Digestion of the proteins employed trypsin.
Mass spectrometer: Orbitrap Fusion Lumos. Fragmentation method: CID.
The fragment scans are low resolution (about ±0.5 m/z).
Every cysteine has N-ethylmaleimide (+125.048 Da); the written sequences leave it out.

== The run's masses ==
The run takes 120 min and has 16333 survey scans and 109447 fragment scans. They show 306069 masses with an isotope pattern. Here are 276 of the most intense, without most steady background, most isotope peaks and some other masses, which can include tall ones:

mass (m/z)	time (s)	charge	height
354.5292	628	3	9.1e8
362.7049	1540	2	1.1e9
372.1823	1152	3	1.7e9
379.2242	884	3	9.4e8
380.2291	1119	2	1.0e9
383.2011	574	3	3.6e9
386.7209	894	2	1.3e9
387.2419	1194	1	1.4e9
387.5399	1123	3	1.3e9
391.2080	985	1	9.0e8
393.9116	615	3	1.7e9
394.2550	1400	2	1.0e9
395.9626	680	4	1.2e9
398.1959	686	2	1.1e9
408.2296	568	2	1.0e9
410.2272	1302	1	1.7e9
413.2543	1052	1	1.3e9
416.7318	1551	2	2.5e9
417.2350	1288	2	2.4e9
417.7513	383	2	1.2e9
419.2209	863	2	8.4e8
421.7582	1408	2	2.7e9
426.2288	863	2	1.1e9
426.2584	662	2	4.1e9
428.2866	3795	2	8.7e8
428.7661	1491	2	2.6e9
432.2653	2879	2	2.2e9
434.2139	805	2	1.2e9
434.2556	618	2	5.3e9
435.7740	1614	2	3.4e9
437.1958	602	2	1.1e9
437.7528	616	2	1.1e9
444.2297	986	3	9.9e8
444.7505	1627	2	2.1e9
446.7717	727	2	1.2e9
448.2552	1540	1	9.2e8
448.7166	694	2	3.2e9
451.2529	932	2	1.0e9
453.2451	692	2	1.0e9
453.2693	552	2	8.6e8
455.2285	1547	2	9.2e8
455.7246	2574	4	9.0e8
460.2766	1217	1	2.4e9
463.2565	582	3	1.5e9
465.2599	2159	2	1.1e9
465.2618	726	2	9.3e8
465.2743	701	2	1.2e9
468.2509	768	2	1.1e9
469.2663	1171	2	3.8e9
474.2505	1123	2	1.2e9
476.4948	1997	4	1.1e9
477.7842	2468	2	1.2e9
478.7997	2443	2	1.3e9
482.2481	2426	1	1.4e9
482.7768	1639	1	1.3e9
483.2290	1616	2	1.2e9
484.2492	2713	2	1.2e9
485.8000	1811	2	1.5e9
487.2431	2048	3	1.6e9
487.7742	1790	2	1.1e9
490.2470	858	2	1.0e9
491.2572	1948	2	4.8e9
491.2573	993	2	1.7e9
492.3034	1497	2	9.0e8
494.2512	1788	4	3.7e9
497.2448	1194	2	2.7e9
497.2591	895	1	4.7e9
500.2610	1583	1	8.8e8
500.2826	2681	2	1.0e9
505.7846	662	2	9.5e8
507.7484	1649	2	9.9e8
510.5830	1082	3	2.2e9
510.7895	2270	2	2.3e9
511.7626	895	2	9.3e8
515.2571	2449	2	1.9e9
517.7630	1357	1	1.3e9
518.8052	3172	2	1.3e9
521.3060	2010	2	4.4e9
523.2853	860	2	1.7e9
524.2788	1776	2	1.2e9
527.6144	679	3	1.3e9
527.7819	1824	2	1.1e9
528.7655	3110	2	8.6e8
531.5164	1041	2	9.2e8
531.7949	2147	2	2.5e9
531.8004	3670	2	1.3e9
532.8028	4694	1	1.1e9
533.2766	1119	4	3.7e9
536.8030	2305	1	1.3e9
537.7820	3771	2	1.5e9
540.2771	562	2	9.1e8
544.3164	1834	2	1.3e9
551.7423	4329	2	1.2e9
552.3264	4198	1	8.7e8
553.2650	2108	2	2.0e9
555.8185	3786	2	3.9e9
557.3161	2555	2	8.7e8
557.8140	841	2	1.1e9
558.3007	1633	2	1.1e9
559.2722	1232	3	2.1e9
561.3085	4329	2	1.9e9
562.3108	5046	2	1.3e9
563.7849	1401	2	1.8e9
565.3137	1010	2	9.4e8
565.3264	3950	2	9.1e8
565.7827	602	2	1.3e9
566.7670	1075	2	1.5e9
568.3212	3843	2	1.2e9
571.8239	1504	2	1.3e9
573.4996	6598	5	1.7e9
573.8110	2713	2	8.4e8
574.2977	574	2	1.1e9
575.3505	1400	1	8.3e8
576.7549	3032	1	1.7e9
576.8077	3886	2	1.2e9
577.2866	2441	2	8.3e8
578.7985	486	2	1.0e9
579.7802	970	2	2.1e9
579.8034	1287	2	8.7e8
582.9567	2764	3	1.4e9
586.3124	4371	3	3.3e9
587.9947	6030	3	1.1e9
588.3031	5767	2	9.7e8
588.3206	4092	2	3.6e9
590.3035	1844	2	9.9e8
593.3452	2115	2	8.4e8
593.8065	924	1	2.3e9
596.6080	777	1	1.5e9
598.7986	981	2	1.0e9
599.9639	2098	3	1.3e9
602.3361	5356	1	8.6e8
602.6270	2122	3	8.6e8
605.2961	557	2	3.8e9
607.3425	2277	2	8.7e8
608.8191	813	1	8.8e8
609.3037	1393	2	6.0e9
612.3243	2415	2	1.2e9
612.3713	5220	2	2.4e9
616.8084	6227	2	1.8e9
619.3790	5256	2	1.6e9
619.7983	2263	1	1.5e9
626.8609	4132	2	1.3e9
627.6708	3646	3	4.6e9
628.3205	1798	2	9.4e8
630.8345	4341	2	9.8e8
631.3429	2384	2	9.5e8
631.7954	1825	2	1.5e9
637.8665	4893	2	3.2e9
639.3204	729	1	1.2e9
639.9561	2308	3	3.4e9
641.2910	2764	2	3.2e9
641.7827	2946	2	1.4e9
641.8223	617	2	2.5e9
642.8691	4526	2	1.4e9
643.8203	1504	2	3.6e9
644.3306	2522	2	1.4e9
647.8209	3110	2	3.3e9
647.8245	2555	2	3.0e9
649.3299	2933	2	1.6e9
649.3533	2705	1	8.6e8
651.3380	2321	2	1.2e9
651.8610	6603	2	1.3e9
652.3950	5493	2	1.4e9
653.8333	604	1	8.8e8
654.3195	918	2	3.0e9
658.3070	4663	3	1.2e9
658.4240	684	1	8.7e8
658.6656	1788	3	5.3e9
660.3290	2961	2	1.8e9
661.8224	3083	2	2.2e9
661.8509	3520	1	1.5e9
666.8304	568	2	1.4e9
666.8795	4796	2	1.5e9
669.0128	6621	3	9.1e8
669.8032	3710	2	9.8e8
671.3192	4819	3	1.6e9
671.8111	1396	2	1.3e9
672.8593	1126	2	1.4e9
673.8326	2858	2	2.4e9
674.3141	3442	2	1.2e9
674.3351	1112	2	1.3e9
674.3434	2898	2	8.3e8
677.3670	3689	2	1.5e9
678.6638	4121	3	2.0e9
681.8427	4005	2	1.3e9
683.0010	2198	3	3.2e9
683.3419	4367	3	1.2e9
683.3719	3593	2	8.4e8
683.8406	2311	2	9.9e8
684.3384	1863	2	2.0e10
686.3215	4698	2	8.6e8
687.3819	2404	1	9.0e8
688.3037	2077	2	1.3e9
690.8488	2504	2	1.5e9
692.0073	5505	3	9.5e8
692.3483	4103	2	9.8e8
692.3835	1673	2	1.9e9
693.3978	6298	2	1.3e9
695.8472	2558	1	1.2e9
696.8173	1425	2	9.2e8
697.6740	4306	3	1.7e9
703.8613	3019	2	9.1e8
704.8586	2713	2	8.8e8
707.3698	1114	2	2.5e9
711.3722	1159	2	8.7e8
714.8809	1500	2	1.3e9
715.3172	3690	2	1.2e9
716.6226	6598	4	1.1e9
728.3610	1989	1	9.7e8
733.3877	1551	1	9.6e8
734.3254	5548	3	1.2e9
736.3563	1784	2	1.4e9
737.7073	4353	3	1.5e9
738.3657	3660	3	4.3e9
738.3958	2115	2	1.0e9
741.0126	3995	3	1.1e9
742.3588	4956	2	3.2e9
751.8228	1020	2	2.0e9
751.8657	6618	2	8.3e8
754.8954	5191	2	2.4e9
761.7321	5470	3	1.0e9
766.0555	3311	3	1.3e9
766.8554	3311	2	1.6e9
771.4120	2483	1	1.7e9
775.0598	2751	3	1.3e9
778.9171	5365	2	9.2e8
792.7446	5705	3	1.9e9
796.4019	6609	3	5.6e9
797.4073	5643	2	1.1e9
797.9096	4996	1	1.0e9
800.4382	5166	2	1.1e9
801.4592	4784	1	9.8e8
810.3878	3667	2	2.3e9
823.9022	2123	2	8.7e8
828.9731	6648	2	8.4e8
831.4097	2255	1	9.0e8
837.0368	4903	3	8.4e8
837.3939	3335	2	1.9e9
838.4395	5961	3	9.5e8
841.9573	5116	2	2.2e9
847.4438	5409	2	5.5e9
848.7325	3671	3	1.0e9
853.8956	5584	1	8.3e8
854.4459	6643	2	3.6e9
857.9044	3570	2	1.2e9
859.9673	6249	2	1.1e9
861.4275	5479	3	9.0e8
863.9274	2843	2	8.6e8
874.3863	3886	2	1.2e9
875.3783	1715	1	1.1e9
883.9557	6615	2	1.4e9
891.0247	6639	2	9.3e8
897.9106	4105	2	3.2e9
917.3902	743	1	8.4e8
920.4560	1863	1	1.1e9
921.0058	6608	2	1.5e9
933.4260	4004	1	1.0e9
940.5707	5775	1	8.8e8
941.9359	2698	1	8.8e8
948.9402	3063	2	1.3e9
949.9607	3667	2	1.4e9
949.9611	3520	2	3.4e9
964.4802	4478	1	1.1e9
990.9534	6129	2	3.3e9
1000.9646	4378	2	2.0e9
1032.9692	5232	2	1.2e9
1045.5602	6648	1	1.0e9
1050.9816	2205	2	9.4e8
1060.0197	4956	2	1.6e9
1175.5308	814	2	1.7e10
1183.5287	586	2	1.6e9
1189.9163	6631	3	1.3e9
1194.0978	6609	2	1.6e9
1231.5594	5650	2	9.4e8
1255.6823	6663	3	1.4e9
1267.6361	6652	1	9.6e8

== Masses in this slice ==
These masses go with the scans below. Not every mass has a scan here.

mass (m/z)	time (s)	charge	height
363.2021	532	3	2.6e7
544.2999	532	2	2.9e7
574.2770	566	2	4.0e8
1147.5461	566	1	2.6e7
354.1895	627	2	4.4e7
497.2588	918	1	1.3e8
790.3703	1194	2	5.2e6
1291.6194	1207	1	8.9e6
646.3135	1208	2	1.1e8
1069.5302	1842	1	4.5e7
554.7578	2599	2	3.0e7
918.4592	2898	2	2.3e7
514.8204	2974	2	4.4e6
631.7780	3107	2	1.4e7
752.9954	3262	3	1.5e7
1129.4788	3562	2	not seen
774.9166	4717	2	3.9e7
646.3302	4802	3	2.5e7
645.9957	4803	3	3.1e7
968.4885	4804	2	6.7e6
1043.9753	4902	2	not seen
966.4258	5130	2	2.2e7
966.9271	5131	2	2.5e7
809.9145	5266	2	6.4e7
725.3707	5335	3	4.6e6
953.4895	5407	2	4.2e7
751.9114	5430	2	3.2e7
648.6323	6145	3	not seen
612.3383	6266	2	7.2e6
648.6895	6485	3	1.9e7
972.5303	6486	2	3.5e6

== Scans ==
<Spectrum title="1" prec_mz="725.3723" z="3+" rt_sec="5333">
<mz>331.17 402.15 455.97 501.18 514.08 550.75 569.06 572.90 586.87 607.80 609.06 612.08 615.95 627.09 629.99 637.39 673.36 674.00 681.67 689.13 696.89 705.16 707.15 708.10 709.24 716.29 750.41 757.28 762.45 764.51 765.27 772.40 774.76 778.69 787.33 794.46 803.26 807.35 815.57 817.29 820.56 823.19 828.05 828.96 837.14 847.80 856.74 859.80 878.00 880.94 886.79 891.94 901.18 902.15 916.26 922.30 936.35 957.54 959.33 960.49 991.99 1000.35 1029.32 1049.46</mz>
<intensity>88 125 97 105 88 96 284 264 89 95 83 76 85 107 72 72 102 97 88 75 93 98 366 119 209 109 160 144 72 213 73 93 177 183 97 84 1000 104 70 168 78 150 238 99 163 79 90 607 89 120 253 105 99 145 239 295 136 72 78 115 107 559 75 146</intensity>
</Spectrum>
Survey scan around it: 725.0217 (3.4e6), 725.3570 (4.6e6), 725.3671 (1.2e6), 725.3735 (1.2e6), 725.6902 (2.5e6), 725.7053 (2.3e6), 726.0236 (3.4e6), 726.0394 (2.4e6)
Ion assignments:
- y11++, 586.87
- y12++ +S, 629.99
- y13++ +S, 674.00
- y14++ +A, 709.24
- y15++ +M, 774.76
- y16++ +G, 803.26
- y17++ +I, 859.80
- y18++ +L, 916.26
- b5+, 455.97
- b6+ +I, 569.06
- b8+ +GM, 757.28
- b9+ +A, 828.05
- b21++, 1000.35
- b9+ 13C, 828.96
Proposed sequence: AGDVLIGMASSGVHSNGFSLVR
Match probability: 90%

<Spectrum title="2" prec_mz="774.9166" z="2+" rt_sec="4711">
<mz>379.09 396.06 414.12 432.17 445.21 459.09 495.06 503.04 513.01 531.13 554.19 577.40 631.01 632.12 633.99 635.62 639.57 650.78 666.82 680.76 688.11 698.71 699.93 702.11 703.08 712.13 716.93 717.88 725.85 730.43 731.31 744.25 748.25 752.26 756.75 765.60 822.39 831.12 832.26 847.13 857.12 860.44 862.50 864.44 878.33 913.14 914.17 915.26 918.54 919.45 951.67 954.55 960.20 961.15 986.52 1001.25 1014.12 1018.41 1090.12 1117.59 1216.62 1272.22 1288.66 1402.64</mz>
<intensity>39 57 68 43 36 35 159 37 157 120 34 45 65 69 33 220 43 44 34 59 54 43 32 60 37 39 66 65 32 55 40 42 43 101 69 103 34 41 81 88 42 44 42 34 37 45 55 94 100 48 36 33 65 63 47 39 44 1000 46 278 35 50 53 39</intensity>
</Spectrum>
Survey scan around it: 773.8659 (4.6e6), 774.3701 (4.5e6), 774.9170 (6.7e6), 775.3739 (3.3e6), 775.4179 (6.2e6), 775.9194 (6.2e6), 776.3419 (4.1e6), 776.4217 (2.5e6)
Ion assignments:
- y4+, 445.21
- y9+, 1018.41
- y10+ +V, 1117.59
- y11+ +V, 1216.62
- b5+, 432.17
- b6+ +V, 531.13
- b9+ +PFS, 862.50
- b13+, 1288.66
- b14+ +N, 1402.64
- b5-H2O+, 414.12
- b6-H2O+, 513.01
- parent-H2O++, 765.60
Proposed sequence: STGSVVPFSEIAINK
Match probability: 99%

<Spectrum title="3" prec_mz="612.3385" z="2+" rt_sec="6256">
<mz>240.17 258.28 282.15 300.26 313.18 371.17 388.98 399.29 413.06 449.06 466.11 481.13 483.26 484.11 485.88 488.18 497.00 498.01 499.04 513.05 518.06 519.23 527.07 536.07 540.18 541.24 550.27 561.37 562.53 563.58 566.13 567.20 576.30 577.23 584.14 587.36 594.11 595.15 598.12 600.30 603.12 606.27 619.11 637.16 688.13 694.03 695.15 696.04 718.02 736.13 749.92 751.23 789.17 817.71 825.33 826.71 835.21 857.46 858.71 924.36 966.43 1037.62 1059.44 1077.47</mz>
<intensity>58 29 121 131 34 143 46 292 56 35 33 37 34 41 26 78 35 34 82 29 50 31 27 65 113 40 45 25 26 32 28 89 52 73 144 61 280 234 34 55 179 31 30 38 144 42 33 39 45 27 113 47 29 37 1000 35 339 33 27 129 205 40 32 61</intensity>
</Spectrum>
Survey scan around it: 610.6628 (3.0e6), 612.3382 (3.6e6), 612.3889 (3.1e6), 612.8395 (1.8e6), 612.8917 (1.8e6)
Ion assignments:
- y4+, 488.18
- y5+ +V, 587.36
- y6+ +T, 688.13
- y7+ +F, 835.21
- y8+ +M, 966.43
- y9++ +I, 540.18
- y10++ +S, 584.14
- b4+, 388.98
- b5+ +F, 536.07
- b6+ +T, 637.16
- b7+ +V, 736.13
- b10+ +DLL, 1077.47
- b3-H2O+, 240.17
- b4-H2O+, 371.17
- b5-H2O+, 518.06
- b6-H2O+, 619.11
- b10-H2O+, 1059.44
- parent-H2O++, 603.12
Proposed sequence: GSIMFTVDLLK
Match probability: 99%

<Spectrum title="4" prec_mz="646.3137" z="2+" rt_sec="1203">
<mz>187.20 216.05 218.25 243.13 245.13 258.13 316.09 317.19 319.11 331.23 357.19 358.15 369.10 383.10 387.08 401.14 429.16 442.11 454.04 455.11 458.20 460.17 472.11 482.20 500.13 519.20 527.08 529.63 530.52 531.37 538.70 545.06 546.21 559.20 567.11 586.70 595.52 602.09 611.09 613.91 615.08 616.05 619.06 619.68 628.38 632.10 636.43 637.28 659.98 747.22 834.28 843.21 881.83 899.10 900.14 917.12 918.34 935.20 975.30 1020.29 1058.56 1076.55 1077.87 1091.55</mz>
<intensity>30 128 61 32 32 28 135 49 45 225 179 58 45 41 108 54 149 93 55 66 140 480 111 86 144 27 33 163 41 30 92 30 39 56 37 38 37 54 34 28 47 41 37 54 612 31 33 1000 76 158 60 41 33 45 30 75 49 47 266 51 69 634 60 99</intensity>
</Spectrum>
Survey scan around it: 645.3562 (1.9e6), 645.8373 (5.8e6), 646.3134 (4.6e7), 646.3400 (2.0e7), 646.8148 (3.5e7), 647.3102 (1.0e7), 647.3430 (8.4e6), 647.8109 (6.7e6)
Ion assignments:
- y3+ +PLK, 357.19
- y4+ +T, 458.20
- y5+ +T, 559.20
- y7+ +ST, 747.22
- y8+ +C, 975.30
- y9+ +T, 1076.55
- y9++, 538.70
- b2+ +TN, 216.05
- b4+ +TC, 545.06
- b5+ +S, 632.10
- b7+ +TT, 834.28
- b8+ +T, 935.20
- y2-NH3+, 243.13
- y9-H2O+, 1058.56
- y9-H2O++, 529.63
- b4-H2O+, 527.08
- b5-NH3+, 615.08
- parent-H2O++, 637.28
- y3+ 13C, 358.15
Proposed sequence: TNTCSTTTPLK
Match probability: 99%

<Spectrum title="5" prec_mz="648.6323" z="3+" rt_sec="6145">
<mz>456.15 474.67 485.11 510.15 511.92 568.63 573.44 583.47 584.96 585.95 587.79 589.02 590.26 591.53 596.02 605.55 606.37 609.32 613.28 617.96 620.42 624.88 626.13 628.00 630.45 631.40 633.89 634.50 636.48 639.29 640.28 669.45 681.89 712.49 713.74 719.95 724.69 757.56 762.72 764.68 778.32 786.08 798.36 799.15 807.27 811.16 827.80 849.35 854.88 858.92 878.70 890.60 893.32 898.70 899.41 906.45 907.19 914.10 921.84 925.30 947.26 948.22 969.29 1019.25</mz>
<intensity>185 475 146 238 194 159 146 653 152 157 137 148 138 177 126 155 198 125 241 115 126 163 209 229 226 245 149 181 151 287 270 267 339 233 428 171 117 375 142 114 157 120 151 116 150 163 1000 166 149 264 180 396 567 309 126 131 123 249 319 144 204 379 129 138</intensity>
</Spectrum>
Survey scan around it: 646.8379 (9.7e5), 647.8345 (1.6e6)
Ion assignments:
- y8+, 948.22
- y8++, 474.67
- y12++, 713.74
- y13++ +C, 827.80
- y14++ +M, 893.32
- y15++ +G, 921.84
- b6+, 778.32
- b7+ +F, 925.30
- b15++, 899.41
- b15-H2O++, 890.60
Proposed sequence: TGMCFLFAPVYHSSMK
Match probability: 99%

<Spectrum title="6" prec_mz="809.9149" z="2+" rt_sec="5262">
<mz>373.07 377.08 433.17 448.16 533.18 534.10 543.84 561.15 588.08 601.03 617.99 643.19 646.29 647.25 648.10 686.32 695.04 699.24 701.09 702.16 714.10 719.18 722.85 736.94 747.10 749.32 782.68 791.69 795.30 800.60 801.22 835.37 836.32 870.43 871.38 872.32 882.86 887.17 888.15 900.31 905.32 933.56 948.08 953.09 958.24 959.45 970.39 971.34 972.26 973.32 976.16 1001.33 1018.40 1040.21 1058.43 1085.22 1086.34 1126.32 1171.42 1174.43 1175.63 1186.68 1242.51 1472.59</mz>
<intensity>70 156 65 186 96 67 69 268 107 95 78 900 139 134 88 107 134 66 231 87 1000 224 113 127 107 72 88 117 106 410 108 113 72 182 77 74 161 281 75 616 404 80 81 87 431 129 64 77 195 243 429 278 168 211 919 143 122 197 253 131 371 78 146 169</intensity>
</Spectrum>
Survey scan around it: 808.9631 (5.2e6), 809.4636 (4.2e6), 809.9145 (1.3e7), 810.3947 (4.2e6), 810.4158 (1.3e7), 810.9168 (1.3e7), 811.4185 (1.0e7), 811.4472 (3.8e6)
Ion assignments:
- y4+, 433.17
- y6+ +PI, 643.19
- y7+ +A, 714.10
- y8+ +W, 900.31
- y9+ +T, 1001.33
- y10+ +G, 1058.43
- y11+ +L, 1171.42
- y12+ +A, 1242.51
- b3+ +NDF, 377.08
- b4+ +A, 448.16
- b5+ +L, 561.15
- b7+ +GT, 719.18
- b8+ +W, 905.32
- b9+ +A, 976.16
- b14+, 1472.59
- b6-NH3+, 601.03
- b7-H2O+, 701.09
- b8-H2O+, 887.17
- b9-H2O+, 958.24
- a5+, 533.18
- parent-H2O++, 800.60
Proposed sequence: NDFALGTWAPINTAK
Match probability: 99%

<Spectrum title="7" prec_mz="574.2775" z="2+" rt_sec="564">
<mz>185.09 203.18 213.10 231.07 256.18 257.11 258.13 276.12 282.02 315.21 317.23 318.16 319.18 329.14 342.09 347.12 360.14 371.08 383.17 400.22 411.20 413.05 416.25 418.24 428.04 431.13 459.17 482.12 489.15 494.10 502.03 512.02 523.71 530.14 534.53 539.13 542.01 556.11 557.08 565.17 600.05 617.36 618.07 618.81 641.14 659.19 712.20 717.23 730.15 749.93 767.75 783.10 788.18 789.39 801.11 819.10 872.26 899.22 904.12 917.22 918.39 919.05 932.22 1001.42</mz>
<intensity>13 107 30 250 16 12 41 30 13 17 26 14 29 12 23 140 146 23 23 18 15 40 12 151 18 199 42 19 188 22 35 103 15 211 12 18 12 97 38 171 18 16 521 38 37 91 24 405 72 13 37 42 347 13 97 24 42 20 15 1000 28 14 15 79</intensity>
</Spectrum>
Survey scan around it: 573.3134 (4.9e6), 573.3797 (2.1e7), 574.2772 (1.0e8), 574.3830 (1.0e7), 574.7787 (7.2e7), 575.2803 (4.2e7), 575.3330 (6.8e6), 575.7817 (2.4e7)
Ion assignments:
- y2+ +EK, 276.12
- y3+ +A, 347.12
- y4+ +A, 418.24
- y5+ +A, 489.15
- y6+ +E, 618.07
- y7+ +V, 717.23
- y8+ +A, 788.18
- y9+ +E, 917.22
- y9++, 459.17
- b2+ +TE, 231.07
- b3+ +E, 360.14
- b4+ +A, 431.13
- b5+ +V, 530.14
- b6+ +E, 659.19
- b7+ +A, 730.15
- b8+ +A, 801.11
- b9+ +A, 872.26
- b10+ +E, 1001.42
- y2-H2O+, 258.13
- y9-H2O+, 899.22
- b2-H2O+, 213.10
- b3-H2O+, 342.09
- b4-H2O+, 413.05
- b5-H2O+, 512.02
- b6-H2O+, 641.14
- b7-H2O+, 712.20
- b8-H2O+, 783.10
- a2+, 203.18
- parent-H2O++, 565.17
- y9+ 13C, 918.39
Proposed sequence: TEEAVEAAAEK
Match probability: 99%

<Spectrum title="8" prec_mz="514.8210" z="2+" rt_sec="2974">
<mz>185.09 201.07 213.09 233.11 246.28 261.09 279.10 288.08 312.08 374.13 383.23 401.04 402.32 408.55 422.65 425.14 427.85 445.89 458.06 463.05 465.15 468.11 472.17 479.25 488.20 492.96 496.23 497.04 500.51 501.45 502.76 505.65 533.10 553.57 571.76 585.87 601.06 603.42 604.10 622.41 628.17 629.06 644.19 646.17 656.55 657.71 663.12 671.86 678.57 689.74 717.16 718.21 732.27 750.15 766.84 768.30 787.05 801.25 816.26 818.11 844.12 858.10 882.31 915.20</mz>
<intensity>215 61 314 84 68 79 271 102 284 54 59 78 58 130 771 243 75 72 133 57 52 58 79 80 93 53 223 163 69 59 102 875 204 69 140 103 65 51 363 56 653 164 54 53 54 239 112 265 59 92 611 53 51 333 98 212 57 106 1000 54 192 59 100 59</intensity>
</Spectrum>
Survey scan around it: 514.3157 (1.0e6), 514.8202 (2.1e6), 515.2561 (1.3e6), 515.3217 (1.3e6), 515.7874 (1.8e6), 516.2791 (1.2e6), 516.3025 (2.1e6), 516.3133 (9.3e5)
Ion assignments:
- y5+, 533.10
- y6+ +A, 604.10
- y7+ +I, 717.16
- y8+ +V, 816.26
- y8++, 408.55
- y9++ +L, 465.15
- b2+ +VL, 213.09
- b3+ +V, 312.08
- b4+ +I, 425.14
- b5+ +A, 496.23
- b9+, 882.31
- y2-NH3+, 201.07
- a2+, 185.09
- parent-H2O++, 505.65
- y7+ 13C, 718.21
Proposed sequence: VLVIASDIAK
Match probability: 99%

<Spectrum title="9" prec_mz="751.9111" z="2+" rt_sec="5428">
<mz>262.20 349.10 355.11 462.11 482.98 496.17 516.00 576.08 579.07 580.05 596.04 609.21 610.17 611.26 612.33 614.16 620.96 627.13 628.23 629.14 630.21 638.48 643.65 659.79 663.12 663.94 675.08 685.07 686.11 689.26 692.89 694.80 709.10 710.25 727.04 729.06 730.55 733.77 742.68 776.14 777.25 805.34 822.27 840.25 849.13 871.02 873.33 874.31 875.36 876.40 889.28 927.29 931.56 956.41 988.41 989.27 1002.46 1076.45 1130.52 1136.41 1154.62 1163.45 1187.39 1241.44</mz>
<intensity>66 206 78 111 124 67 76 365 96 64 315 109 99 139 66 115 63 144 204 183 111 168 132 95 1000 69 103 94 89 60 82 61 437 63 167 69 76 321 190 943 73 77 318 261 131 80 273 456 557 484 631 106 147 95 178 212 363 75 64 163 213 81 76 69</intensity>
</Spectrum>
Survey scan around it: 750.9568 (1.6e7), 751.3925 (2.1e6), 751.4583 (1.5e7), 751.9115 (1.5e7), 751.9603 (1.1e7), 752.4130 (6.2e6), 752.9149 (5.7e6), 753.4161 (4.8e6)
Ion assignments:
- y3+ +SSR, 349.10
- y4+ +I, 462.11
- y5+ +N, 576.08
- y6+ +S, 663.12
- y7+ +L, 776.14
- y8+ +L, 889.28
- y9+ +L, 1002.46
- y10+ +Q, 1130.52
- y11+ +G, 1187.39
- y12++ +V, 643.65
- b6+, 614.16
- b7+ +L, 727.04
- b8+ +L, 840.25
- b9+ +S, 927.29
- b11+ +NI, 1154.62
- b12+ +S, 1241.44
- b4-H2O+, 355.11
- b5-H2O+, 482.98
- b6-H2O+, 596.04
- b7-H2O+, 709.10
- b8-H2O+, 822.27
- b11-H2O+, 1136.41
- parent-H2O++, 742.68
- y6+ 13C, 663.94
- y7+ 13C, 777.25
Proposed sequence: ESVGQLLLSNISSR
Match probability: 99%

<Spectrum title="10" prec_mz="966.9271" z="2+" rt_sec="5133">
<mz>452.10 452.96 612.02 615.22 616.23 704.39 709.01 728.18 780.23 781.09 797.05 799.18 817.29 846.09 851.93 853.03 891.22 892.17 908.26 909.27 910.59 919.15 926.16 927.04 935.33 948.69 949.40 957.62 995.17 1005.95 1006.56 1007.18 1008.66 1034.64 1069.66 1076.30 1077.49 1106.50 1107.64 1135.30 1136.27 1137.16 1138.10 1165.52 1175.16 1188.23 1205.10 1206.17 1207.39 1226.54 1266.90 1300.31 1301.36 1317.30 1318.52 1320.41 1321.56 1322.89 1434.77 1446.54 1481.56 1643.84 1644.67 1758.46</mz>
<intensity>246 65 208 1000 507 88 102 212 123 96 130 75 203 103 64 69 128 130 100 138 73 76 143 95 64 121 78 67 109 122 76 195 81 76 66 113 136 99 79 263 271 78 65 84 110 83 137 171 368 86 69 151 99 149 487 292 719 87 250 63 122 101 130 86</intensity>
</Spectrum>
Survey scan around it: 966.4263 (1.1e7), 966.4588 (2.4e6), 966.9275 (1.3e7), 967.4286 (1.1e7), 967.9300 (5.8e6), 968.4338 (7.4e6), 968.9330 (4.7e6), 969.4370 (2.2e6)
Ion assignments:
- y3+ +YNR, 452.10
- y4+ +Y, 615.22
- y5+ +I, 728.18
- y6+ +Y, 891.22
- y7+ +D, 1006.56
- y8+ +E, 1135.30
- y9+ +A, 1206.17
- y10+ +N(deam), 1321.56
- y12++ +YL, 799.18
- b5+, 612.02
- b10+, 1205.10
- b11+ +I, 1318.52
- b12+ +Y, 1481.56
- b13+ +Y, 1644.67
- b14+ +N, 1758.46
- b7-H2O+, 780.23
- b8-H2O+, 909.27
- b10-NH3+, 1188.23
- b11-H2O+, 1300.31
- b6-H2O+ or y11-H2O++, 709.01
- parent-H2O++, 957.62
- y3+ 13C, 452.96
- y4+ 13C, 616.23
Proposed sequence: GYDYLN(deam)AEDYIYYNR
Match probability: 60%
Competing matches: GYDYLNAEDYIYYNR with an M+1 precursor, 30%

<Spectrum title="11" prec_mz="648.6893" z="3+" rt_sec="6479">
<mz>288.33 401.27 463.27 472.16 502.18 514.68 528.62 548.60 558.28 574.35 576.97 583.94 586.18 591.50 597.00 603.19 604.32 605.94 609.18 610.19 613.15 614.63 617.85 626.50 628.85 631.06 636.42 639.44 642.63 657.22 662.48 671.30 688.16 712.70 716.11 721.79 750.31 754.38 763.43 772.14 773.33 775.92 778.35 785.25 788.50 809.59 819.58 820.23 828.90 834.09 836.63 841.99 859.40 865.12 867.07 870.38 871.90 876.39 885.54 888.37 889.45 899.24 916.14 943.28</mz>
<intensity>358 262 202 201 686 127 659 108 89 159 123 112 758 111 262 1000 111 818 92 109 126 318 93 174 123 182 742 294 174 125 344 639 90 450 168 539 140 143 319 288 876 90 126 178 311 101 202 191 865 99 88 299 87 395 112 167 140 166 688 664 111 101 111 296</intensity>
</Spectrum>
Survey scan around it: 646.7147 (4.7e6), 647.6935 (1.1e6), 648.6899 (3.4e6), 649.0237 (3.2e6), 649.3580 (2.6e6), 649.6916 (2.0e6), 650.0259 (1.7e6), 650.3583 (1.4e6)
Ion assignments:
- y3+ +LIR, 401.27
- y4+ +T, 502.18
- y5+ +T, 603.19
- y7+ +GL, 773.33
- y8+ +D, 888.37
- y16++, 834.09
- b7+, 785.25
- b9+ +SA, 943.28
- b9++, 472.16
- b10++ +I, 528.62
- b11++ +D, 586.18
- b12++ +G, 614.63
- b13++ +L, 671.30
- b14++ +T, 721.79
- b16++ +TL, 828.90
- b17++ +I, 885.54
- y8-H2O+, 870.38
- y5+ 13C, 604.32
- y8+ 13C, 889.45
Proposed sequence: NYIHTGVSAIDGLTTLIR
Match probability: 99%

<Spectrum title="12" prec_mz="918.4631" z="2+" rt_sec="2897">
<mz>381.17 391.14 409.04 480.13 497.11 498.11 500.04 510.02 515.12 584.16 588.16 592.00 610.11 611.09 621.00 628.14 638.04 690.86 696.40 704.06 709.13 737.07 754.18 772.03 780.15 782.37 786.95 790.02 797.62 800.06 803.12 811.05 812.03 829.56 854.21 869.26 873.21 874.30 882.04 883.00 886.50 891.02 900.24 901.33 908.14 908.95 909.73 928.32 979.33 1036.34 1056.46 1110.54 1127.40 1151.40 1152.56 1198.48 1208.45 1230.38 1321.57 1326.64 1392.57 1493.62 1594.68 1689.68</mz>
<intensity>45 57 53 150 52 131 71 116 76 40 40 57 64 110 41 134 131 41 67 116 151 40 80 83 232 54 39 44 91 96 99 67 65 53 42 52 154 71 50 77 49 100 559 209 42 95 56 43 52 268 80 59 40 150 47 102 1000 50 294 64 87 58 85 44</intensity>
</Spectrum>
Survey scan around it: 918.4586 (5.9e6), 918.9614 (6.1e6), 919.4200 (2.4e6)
Ion assignments:
- y3+ +AYK, 381.17
- y4+ +E, 510.02
- y5+ +Q, 638.04
- y6+ +A, 709.13
- y7+ +A, 780.15
- y8+ +Q, 908.14
- y9+ +A, 979.33
- y10+ +G, 1036.34
- y11+ +D, 1151.40
- y12+ +G, 1208.45
- y13+ +I, 1321.57
- y14+ +A, 1392.57
- y15+ +T, 1493.62
- y16+ +T, 1594.68
- y16++, 797.62
- y17++ +I, 854.21
- b5+, 515.12
- b6+ +I, 628.14
- b8+ +GD, 800.06
- b10+ +GA, 928.32
- b11+ +Q, 1056.46
- b12+ +A, 1127.40
- b13+ +A, 1198.48
- b14+ +Q, 1326.64
- y5-NH3+, 621.00
- b5-H2O+, 497.11
- b5-NH3+, 498.11
- b6-H2O+, 610.11
- b6-NH3+, 611.09
- b8-H2O+, 782.37
- b12-NH3+, 1110.54
- a10+, 900.24
- y11+ 13C, 1152.56
Proposed sequence: QITTAIGDGAQAAQEAYK
Match probability: 99%

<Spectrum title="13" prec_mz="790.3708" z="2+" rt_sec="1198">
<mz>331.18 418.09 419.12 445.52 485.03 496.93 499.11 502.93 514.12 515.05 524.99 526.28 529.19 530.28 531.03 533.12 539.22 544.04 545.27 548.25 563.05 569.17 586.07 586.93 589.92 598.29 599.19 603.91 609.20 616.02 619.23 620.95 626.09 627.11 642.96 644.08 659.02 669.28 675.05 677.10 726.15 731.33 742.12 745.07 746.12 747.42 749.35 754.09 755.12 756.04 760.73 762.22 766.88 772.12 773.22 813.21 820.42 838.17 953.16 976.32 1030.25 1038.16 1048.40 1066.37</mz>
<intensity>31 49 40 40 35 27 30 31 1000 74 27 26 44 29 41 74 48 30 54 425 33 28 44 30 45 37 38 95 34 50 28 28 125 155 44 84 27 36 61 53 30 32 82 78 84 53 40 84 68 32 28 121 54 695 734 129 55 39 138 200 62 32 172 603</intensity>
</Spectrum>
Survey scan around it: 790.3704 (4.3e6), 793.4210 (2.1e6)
Ion assignments:
- y4+, 514.12
- y5+ +I, 627.11
- y6+ +D, 742.12
- y7+ +A, 813.21
- y8+ +Y, 976.32
- b5+, 533.12
- b6+ +A, 603.91
- b8+ +YA, 838.17
- b9+ +D, 953.16
- b10+ +I, 1066.37
- y5-H2O+, 609.20
- b6-H2O+, 586.07
- b10-H2O+, 1048.40
- a4+, 418.09
Proposed sequence: TSEQSAYADIPQNR
Match probability: 90%

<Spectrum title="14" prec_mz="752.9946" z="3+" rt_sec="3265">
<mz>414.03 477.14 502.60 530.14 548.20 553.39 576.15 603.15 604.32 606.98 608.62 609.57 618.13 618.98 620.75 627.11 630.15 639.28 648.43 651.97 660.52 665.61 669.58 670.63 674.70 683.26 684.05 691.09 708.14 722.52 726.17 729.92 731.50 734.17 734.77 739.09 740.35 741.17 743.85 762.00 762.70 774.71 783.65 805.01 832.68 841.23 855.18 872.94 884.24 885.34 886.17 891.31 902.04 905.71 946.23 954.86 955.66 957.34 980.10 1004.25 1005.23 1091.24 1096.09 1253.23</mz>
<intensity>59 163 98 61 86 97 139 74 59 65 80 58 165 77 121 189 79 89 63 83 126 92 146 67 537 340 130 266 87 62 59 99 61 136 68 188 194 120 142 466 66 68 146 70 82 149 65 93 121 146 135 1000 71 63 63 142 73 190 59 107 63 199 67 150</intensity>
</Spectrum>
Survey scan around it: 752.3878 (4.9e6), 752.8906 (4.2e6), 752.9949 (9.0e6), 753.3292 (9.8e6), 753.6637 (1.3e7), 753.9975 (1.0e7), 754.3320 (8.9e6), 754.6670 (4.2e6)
Ion assignments:
- y4+, 477.14
- y5+ +V, 576.15
- y6+ +D, 691.09
- y7+ +A, 762.00
- y8+ +E, 891.31
- y9+ +I, 1004.25
- y9++, 502.60
- y10++ +T, 553.39
- y12++ +DG, 639.28
- y18+++, 660.52
- b8+, 980.10
- b9++ +D, 548.20
- b11+ +GT, 1253.23
- b11++, 627.11
- b14++ +IEA, 783.65
- b15++ +D, 841.23
- b11-H2O++, 618.13
- b12-H2O++, 674.70
- b13-H2O++, 739.09
- b14-H2O++, 774.71
- b17-H2O++, 946.23
- y9+ 13C, 1005.23
Proposed sequence: YDTMHGQFDGTIEADVENSK
Match probability: 99%

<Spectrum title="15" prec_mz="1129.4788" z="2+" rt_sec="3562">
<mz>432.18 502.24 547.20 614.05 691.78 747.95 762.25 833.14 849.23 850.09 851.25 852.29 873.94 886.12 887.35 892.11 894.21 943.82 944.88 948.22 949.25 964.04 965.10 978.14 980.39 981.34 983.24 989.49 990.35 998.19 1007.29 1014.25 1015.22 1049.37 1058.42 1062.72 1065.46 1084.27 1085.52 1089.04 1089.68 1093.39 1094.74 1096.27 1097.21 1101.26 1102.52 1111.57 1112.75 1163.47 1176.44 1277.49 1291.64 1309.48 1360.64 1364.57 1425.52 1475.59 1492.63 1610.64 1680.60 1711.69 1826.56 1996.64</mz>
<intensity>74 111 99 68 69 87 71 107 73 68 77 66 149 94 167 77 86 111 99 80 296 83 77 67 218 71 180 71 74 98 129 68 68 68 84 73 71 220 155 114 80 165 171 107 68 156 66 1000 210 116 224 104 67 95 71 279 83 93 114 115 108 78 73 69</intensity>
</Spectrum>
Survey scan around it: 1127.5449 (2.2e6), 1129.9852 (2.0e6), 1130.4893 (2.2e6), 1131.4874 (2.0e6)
Ion assignments:
- y8+, 892.11
- y11+ +GTI, 1163.47
- y13+ +FD, 1425.52
- y15+ +GQ, 1610.64
- y18++ +TMH, 990.35
- b7+, 833.14
- b8+ +F, 980.39
- a18+, 1996.64
- b8+ 13C, 981.34
Proposed sequence: YDTMHGQFDGTIEADVEN(deam)SK
Match probability: 45%
Competing matches: YDTMHGQ(deam)FDGTIEADVENSK, 5%

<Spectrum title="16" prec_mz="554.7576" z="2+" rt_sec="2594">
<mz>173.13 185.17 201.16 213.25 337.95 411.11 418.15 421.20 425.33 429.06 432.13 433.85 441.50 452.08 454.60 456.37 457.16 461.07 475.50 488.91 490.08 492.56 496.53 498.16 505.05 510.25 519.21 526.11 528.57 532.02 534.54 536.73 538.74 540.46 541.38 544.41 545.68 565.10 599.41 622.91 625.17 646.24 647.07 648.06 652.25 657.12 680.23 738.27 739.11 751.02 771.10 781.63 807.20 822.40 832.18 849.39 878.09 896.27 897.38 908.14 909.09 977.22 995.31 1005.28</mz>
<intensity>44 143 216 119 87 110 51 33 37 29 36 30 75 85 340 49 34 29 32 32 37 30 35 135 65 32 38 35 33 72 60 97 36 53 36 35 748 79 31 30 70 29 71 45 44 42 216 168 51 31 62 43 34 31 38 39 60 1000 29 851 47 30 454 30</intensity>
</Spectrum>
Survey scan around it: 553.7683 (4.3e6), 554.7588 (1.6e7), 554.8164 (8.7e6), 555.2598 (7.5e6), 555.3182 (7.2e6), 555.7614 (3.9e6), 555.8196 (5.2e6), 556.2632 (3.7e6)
Ion assignments:
- y2+ +YR, 337.95
- y3+ +N, 452.08
- y4+ +L, 565.10
- y5+ +D, 680.23
- y6+ +C, 908.14
- y6++, 454.60
- y7+ +S, 995.31
- y7++, 498.16
- b2+ +IS, 201.16
- b3+ +C, 429.06
- b5+ +DL, 657.12
- b6+ +N, 771.10
- y7-H2O+, 977.22
- b3-H2O+, 411.11
- b4-H2O+, 526.11
- parent-H2O++, 545.68
- y6+ 13C, 909.09
Proposed sequence: ISCDLNYR
Match probability: 99%

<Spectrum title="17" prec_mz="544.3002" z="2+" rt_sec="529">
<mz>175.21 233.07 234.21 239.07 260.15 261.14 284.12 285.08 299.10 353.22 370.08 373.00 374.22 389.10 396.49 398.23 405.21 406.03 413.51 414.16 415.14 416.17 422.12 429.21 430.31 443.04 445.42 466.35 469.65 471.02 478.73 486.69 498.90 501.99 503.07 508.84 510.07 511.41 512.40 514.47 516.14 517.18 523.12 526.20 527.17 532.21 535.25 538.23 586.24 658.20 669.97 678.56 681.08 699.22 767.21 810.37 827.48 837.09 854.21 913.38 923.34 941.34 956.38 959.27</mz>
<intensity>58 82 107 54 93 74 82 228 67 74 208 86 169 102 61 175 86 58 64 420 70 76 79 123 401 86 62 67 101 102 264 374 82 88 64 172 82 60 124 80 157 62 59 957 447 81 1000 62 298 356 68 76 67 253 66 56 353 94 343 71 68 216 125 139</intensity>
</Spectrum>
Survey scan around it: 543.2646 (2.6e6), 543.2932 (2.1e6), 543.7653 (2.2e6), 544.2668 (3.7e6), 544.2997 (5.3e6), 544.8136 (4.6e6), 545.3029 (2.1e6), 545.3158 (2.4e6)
Ion assignments:
- y2+ +SK, 234.21
- y4+ +PV, 430.31
- y5+ +R, 586.24
- y6+ +L, 699.22
- y7+ +Q, 827.48
- y7++, 414.16
- y8+ +E, 956.38
- y8++, 478.73
- b3+ +MEQ, 389.10
- b4+ +L, 501.99
- b5+ +R, 658.20
- b7+ +PV, 854.21
- b8+ +S, 941.34
- y7-NH3+, 810.37
- b8-H2O+, 923.34
- a2+, 233.07
- a8+, 913.38
- parent-H2O++, 535.25
Proposed sequence: MEQLRPVSK
Match probability: 99%

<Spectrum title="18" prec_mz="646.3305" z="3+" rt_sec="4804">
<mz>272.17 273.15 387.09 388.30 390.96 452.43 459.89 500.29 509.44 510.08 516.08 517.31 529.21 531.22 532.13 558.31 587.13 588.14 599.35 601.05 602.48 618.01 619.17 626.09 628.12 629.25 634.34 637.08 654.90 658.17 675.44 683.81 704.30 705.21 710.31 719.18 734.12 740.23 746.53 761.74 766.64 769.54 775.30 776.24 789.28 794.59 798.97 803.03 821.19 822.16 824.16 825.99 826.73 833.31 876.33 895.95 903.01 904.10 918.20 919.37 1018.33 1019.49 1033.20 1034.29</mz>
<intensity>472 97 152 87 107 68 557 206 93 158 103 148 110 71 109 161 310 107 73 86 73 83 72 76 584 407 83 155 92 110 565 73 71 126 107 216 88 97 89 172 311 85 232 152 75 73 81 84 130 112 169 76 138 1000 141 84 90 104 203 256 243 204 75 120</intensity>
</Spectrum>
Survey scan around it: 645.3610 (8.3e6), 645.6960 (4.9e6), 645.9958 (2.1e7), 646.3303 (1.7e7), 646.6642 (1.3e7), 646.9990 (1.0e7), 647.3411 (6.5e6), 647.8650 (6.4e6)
Ion assignments:
- y2+ +PR, 272.17
- y3+ +D, 387.09
- y4+ +L, 500.29
- y5+ +S, 587.13
- y6+ +A, 658.17
- y7+ +Y, 821.19
- y8+ +P, 918.20
- y8++, 459.89
- y9+ +D, 1033.20
- y9++, 517.31
- y11++ +FQ, 654.90
- y12++ +V, 704.30
- b4+, 529.21
- b5+ +V, 628.12
- b7++ +FQ, 452.43
- b8+ +D, 1018.33
- b8++, 510.08
- b9++ +P, 558.31
- b11++ +YA, 675.44
- b12++ +S, 719.18
- b14++ +LD, 833.31
- b6+ or b13++, 775.30
- y5+ 13C, 588.14
Proposed sequence: RMQIVFQDPYASLDPR with an M+1 precursor
Match probability: 99%

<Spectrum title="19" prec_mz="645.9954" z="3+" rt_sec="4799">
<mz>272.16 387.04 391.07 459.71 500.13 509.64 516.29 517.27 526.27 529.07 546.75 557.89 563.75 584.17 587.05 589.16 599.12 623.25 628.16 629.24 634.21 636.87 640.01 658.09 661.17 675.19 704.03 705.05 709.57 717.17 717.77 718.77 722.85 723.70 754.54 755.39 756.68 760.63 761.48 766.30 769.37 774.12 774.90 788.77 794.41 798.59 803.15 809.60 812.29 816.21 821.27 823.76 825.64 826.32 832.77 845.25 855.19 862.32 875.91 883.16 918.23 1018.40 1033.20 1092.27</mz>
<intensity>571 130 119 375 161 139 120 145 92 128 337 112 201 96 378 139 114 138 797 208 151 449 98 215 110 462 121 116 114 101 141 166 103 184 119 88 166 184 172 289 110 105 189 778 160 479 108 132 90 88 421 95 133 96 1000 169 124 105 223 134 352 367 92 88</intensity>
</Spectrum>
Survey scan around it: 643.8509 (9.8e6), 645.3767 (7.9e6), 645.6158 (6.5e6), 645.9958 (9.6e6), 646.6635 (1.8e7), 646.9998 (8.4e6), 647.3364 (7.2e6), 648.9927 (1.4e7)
Ion assignments:
- y2+ +PR, 272.16
- y3+ +D, 387.04
- y4+ +L, 500.13
- y5+ +S, 587.05
- y6+ +A, 658.09
- y7+ +Y, 821.27
- y8+ +P, 918.23
- y8++, 459.71
- y9+ +D, 1033.20
- y9++, 517.27
- y12++ +VFQ, 704.03
- y13++ +I, 760.63
- b4+, 529.07
- b5+ +V, 628.16
- b8+ +FQD, 1018.40
- b8++, 509.64
- b11++ +PYA, 675.19
- b12++ +S, 718.77
- b14++ +LD, 832.77
- b5+ 13C, 629.24
Proposed sequence: RMQIVFQDPYASLDPR
Match probability: 99%

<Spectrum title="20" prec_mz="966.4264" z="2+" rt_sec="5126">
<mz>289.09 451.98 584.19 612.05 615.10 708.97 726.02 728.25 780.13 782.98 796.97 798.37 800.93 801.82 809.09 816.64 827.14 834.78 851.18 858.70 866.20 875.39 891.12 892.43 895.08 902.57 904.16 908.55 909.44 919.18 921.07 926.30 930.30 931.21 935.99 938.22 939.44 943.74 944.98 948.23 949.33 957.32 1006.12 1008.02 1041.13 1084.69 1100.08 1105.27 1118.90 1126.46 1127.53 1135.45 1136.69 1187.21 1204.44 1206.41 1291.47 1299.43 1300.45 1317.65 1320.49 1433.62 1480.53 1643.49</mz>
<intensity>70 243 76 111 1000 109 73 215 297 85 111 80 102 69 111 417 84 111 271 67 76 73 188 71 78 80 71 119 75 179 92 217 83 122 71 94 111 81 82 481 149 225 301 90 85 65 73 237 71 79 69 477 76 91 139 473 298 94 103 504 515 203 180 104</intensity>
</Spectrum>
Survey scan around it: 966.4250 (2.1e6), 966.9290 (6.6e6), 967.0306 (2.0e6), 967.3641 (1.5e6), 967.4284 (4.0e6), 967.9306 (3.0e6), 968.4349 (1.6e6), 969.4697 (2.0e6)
Ion assignments:
- y2+ +NR, 289.09
- y4+ +YY, 615.10
- y5+ +I, 728.25
- y8+ +EDY, 1135.45
- y9+ +A, 1206.41
- y10+ +N, 1320.49
- y11+ +L, 1433.62
- b5+, 612.05
- b8+ +NAE, 926.30
- b10+ +DY, 1204.44
- b11+ +I, 1317.65
- b12+ +Y, 1480.53
- b13+ +Y, 1643.49
- b7-NH3+, 780.13
- b11-H2O+, 1299.43
- b11-NH3+, 1300.45
- a5+, 584.19
- parent-H2O++, 957.32
Proposed sequence: GYDYLNAEDYIYYNR
Match probability: 99%

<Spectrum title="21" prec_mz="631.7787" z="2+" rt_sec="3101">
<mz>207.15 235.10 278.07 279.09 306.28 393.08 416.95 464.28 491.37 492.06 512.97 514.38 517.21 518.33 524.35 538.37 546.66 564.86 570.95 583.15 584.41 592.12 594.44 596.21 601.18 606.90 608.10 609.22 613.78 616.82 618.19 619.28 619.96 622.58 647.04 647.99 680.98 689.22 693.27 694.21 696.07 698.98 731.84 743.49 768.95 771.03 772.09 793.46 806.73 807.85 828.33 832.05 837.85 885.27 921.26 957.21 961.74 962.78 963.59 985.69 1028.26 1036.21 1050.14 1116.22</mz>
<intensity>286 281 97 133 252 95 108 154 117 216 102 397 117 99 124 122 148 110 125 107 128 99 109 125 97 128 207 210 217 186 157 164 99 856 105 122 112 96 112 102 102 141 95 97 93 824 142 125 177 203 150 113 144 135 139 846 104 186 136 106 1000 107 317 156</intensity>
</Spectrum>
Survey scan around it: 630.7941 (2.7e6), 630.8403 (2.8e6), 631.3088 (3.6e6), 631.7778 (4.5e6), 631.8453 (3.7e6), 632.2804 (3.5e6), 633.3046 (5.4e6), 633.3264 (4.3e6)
Ion assignments:
- y3+ +DMK, 393.08
- y5+ +NT, 608.10
- y6+ +Y, 771.03
- y7+ +W, 957.21
- y8+ +A, 1028.26
- y8++, 514.38
- b2+ +SF, 235.10
- b4+ +AW, 492.06
- b9+, 1116.22
- y2+ or a3+, 278.07
- parent-H2O++, 622.58
- y6+ 13C, 772.09
Proposed sequence: SFAWYNTDMK
Match probability: 99%

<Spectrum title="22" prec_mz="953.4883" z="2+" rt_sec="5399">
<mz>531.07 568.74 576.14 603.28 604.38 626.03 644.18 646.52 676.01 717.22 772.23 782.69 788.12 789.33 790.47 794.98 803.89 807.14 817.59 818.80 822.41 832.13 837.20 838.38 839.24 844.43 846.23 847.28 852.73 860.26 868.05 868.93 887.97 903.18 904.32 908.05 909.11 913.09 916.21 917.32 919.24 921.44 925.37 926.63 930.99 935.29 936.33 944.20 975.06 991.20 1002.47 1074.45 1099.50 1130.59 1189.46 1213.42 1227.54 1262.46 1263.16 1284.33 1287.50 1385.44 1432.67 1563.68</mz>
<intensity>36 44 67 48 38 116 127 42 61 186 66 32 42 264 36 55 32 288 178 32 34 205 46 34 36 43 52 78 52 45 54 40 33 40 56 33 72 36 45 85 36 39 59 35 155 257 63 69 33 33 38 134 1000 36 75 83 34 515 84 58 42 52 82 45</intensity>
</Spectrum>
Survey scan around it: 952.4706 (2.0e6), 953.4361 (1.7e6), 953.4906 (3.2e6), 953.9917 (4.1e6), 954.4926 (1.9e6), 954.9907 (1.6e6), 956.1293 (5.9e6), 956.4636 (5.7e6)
Ion assignments:
- y7+, 717.22
- y8+ +D, 832.13
- y10+ +AV, 1002.47
- y11+ +P, 1099.50
- y12+ +Y, 1262.46
- y14+ +GI, 1432.67
- y15+ +M, 1563.68
- b5+, 531.07
- b6+ +I, 644.18
- b7+ +Y, 807.14
- b8+ +P, 904.32
- b10+ +AV, 1074.45
- b11+ +D, 1189.46
- b6-H2O+, 626.03
- b7-H2O+, 789.33
- b7-H2O+ 13C, 790.47
Proposed sequence: LTQMGIYPAVDPLASSSR
Match probability: 99%

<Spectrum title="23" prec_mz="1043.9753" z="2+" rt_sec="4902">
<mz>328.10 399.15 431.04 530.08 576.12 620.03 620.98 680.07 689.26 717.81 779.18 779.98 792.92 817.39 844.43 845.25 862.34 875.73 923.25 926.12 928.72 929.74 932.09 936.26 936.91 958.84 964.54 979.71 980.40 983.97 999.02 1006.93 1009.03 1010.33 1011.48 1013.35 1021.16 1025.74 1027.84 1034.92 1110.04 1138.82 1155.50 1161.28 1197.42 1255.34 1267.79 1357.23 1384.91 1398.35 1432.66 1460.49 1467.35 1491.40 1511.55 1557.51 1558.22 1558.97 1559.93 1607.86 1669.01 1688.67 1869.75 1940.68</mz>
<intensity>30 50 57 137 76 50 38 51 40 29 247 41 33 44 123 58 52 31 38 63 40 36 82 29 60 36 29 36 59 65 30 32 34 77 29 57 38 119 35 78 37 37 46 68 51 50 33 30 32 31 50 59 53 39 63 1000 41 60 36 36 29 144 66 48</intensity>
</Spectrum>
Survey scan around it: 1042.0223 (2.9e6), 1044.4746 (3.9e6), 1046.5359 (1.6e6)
Ion assignments: none
Proposed sequence: none found

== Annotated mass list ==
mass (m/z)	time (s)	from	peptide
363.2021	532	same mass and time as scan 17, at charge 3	MEQLRPVSK
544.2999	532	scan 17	MEQLRPVSK
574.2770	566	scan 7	TEEAVEAAAEK
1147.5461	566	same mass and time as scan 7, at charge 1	TEEAVEAAAEK
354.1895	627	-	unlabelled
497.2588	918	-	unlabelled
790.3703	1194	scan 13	TSEQSAYADIPQNR
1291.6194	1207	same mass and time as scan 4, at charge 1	TNTCSTTTPLK
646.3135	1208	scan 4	TNTCSTTTPLK
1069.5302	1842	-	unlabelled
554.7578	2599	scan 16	ISCDLNYR
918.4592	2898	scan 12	QITTAIGDGAQAAQEAYK
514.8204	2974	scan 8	VLVIASDIAK
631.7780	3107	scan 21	SFAWYNTDMK
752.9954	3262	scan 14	YDTMHGQFDGTIEADVENSK
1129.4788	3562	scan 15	YDTMHGQFDGTIEADVEN(deam)SK (only a guess)
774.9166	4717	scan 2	STGSVVPFSEIAINK
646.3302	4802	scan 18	RMQIVFQDPYASLDPR with an M+1 precursor
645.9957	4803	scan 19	RMQIVFQDPYASLDPR
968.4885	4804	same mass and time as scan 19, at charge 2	RMQIVFQDPYASLDPR
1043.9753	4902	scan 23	unlabelled
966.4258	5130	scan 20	GYDYLNAEDYIYYNR
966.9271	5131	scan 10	GYDYLN(deam)AEDYIYYNR (uncertain)
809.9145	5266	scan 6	NDFALGTWAPINTAK
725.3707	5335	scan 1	AGDVLIGMASSGVHSNGFSLVR
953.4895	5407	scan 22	LTQMGIYPAVDPLASSSR
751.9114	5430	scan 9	ESVGQLLLSNISSR
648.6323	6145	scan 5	TGMCFLFAPVYHSSMK
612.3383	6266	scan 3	GSIMFTVDLLK
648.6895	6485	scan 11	NYIHTGVSAIDGLTTLIR
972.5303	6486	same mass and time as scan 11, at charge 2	NYIHTGVSAIDGLTTLIR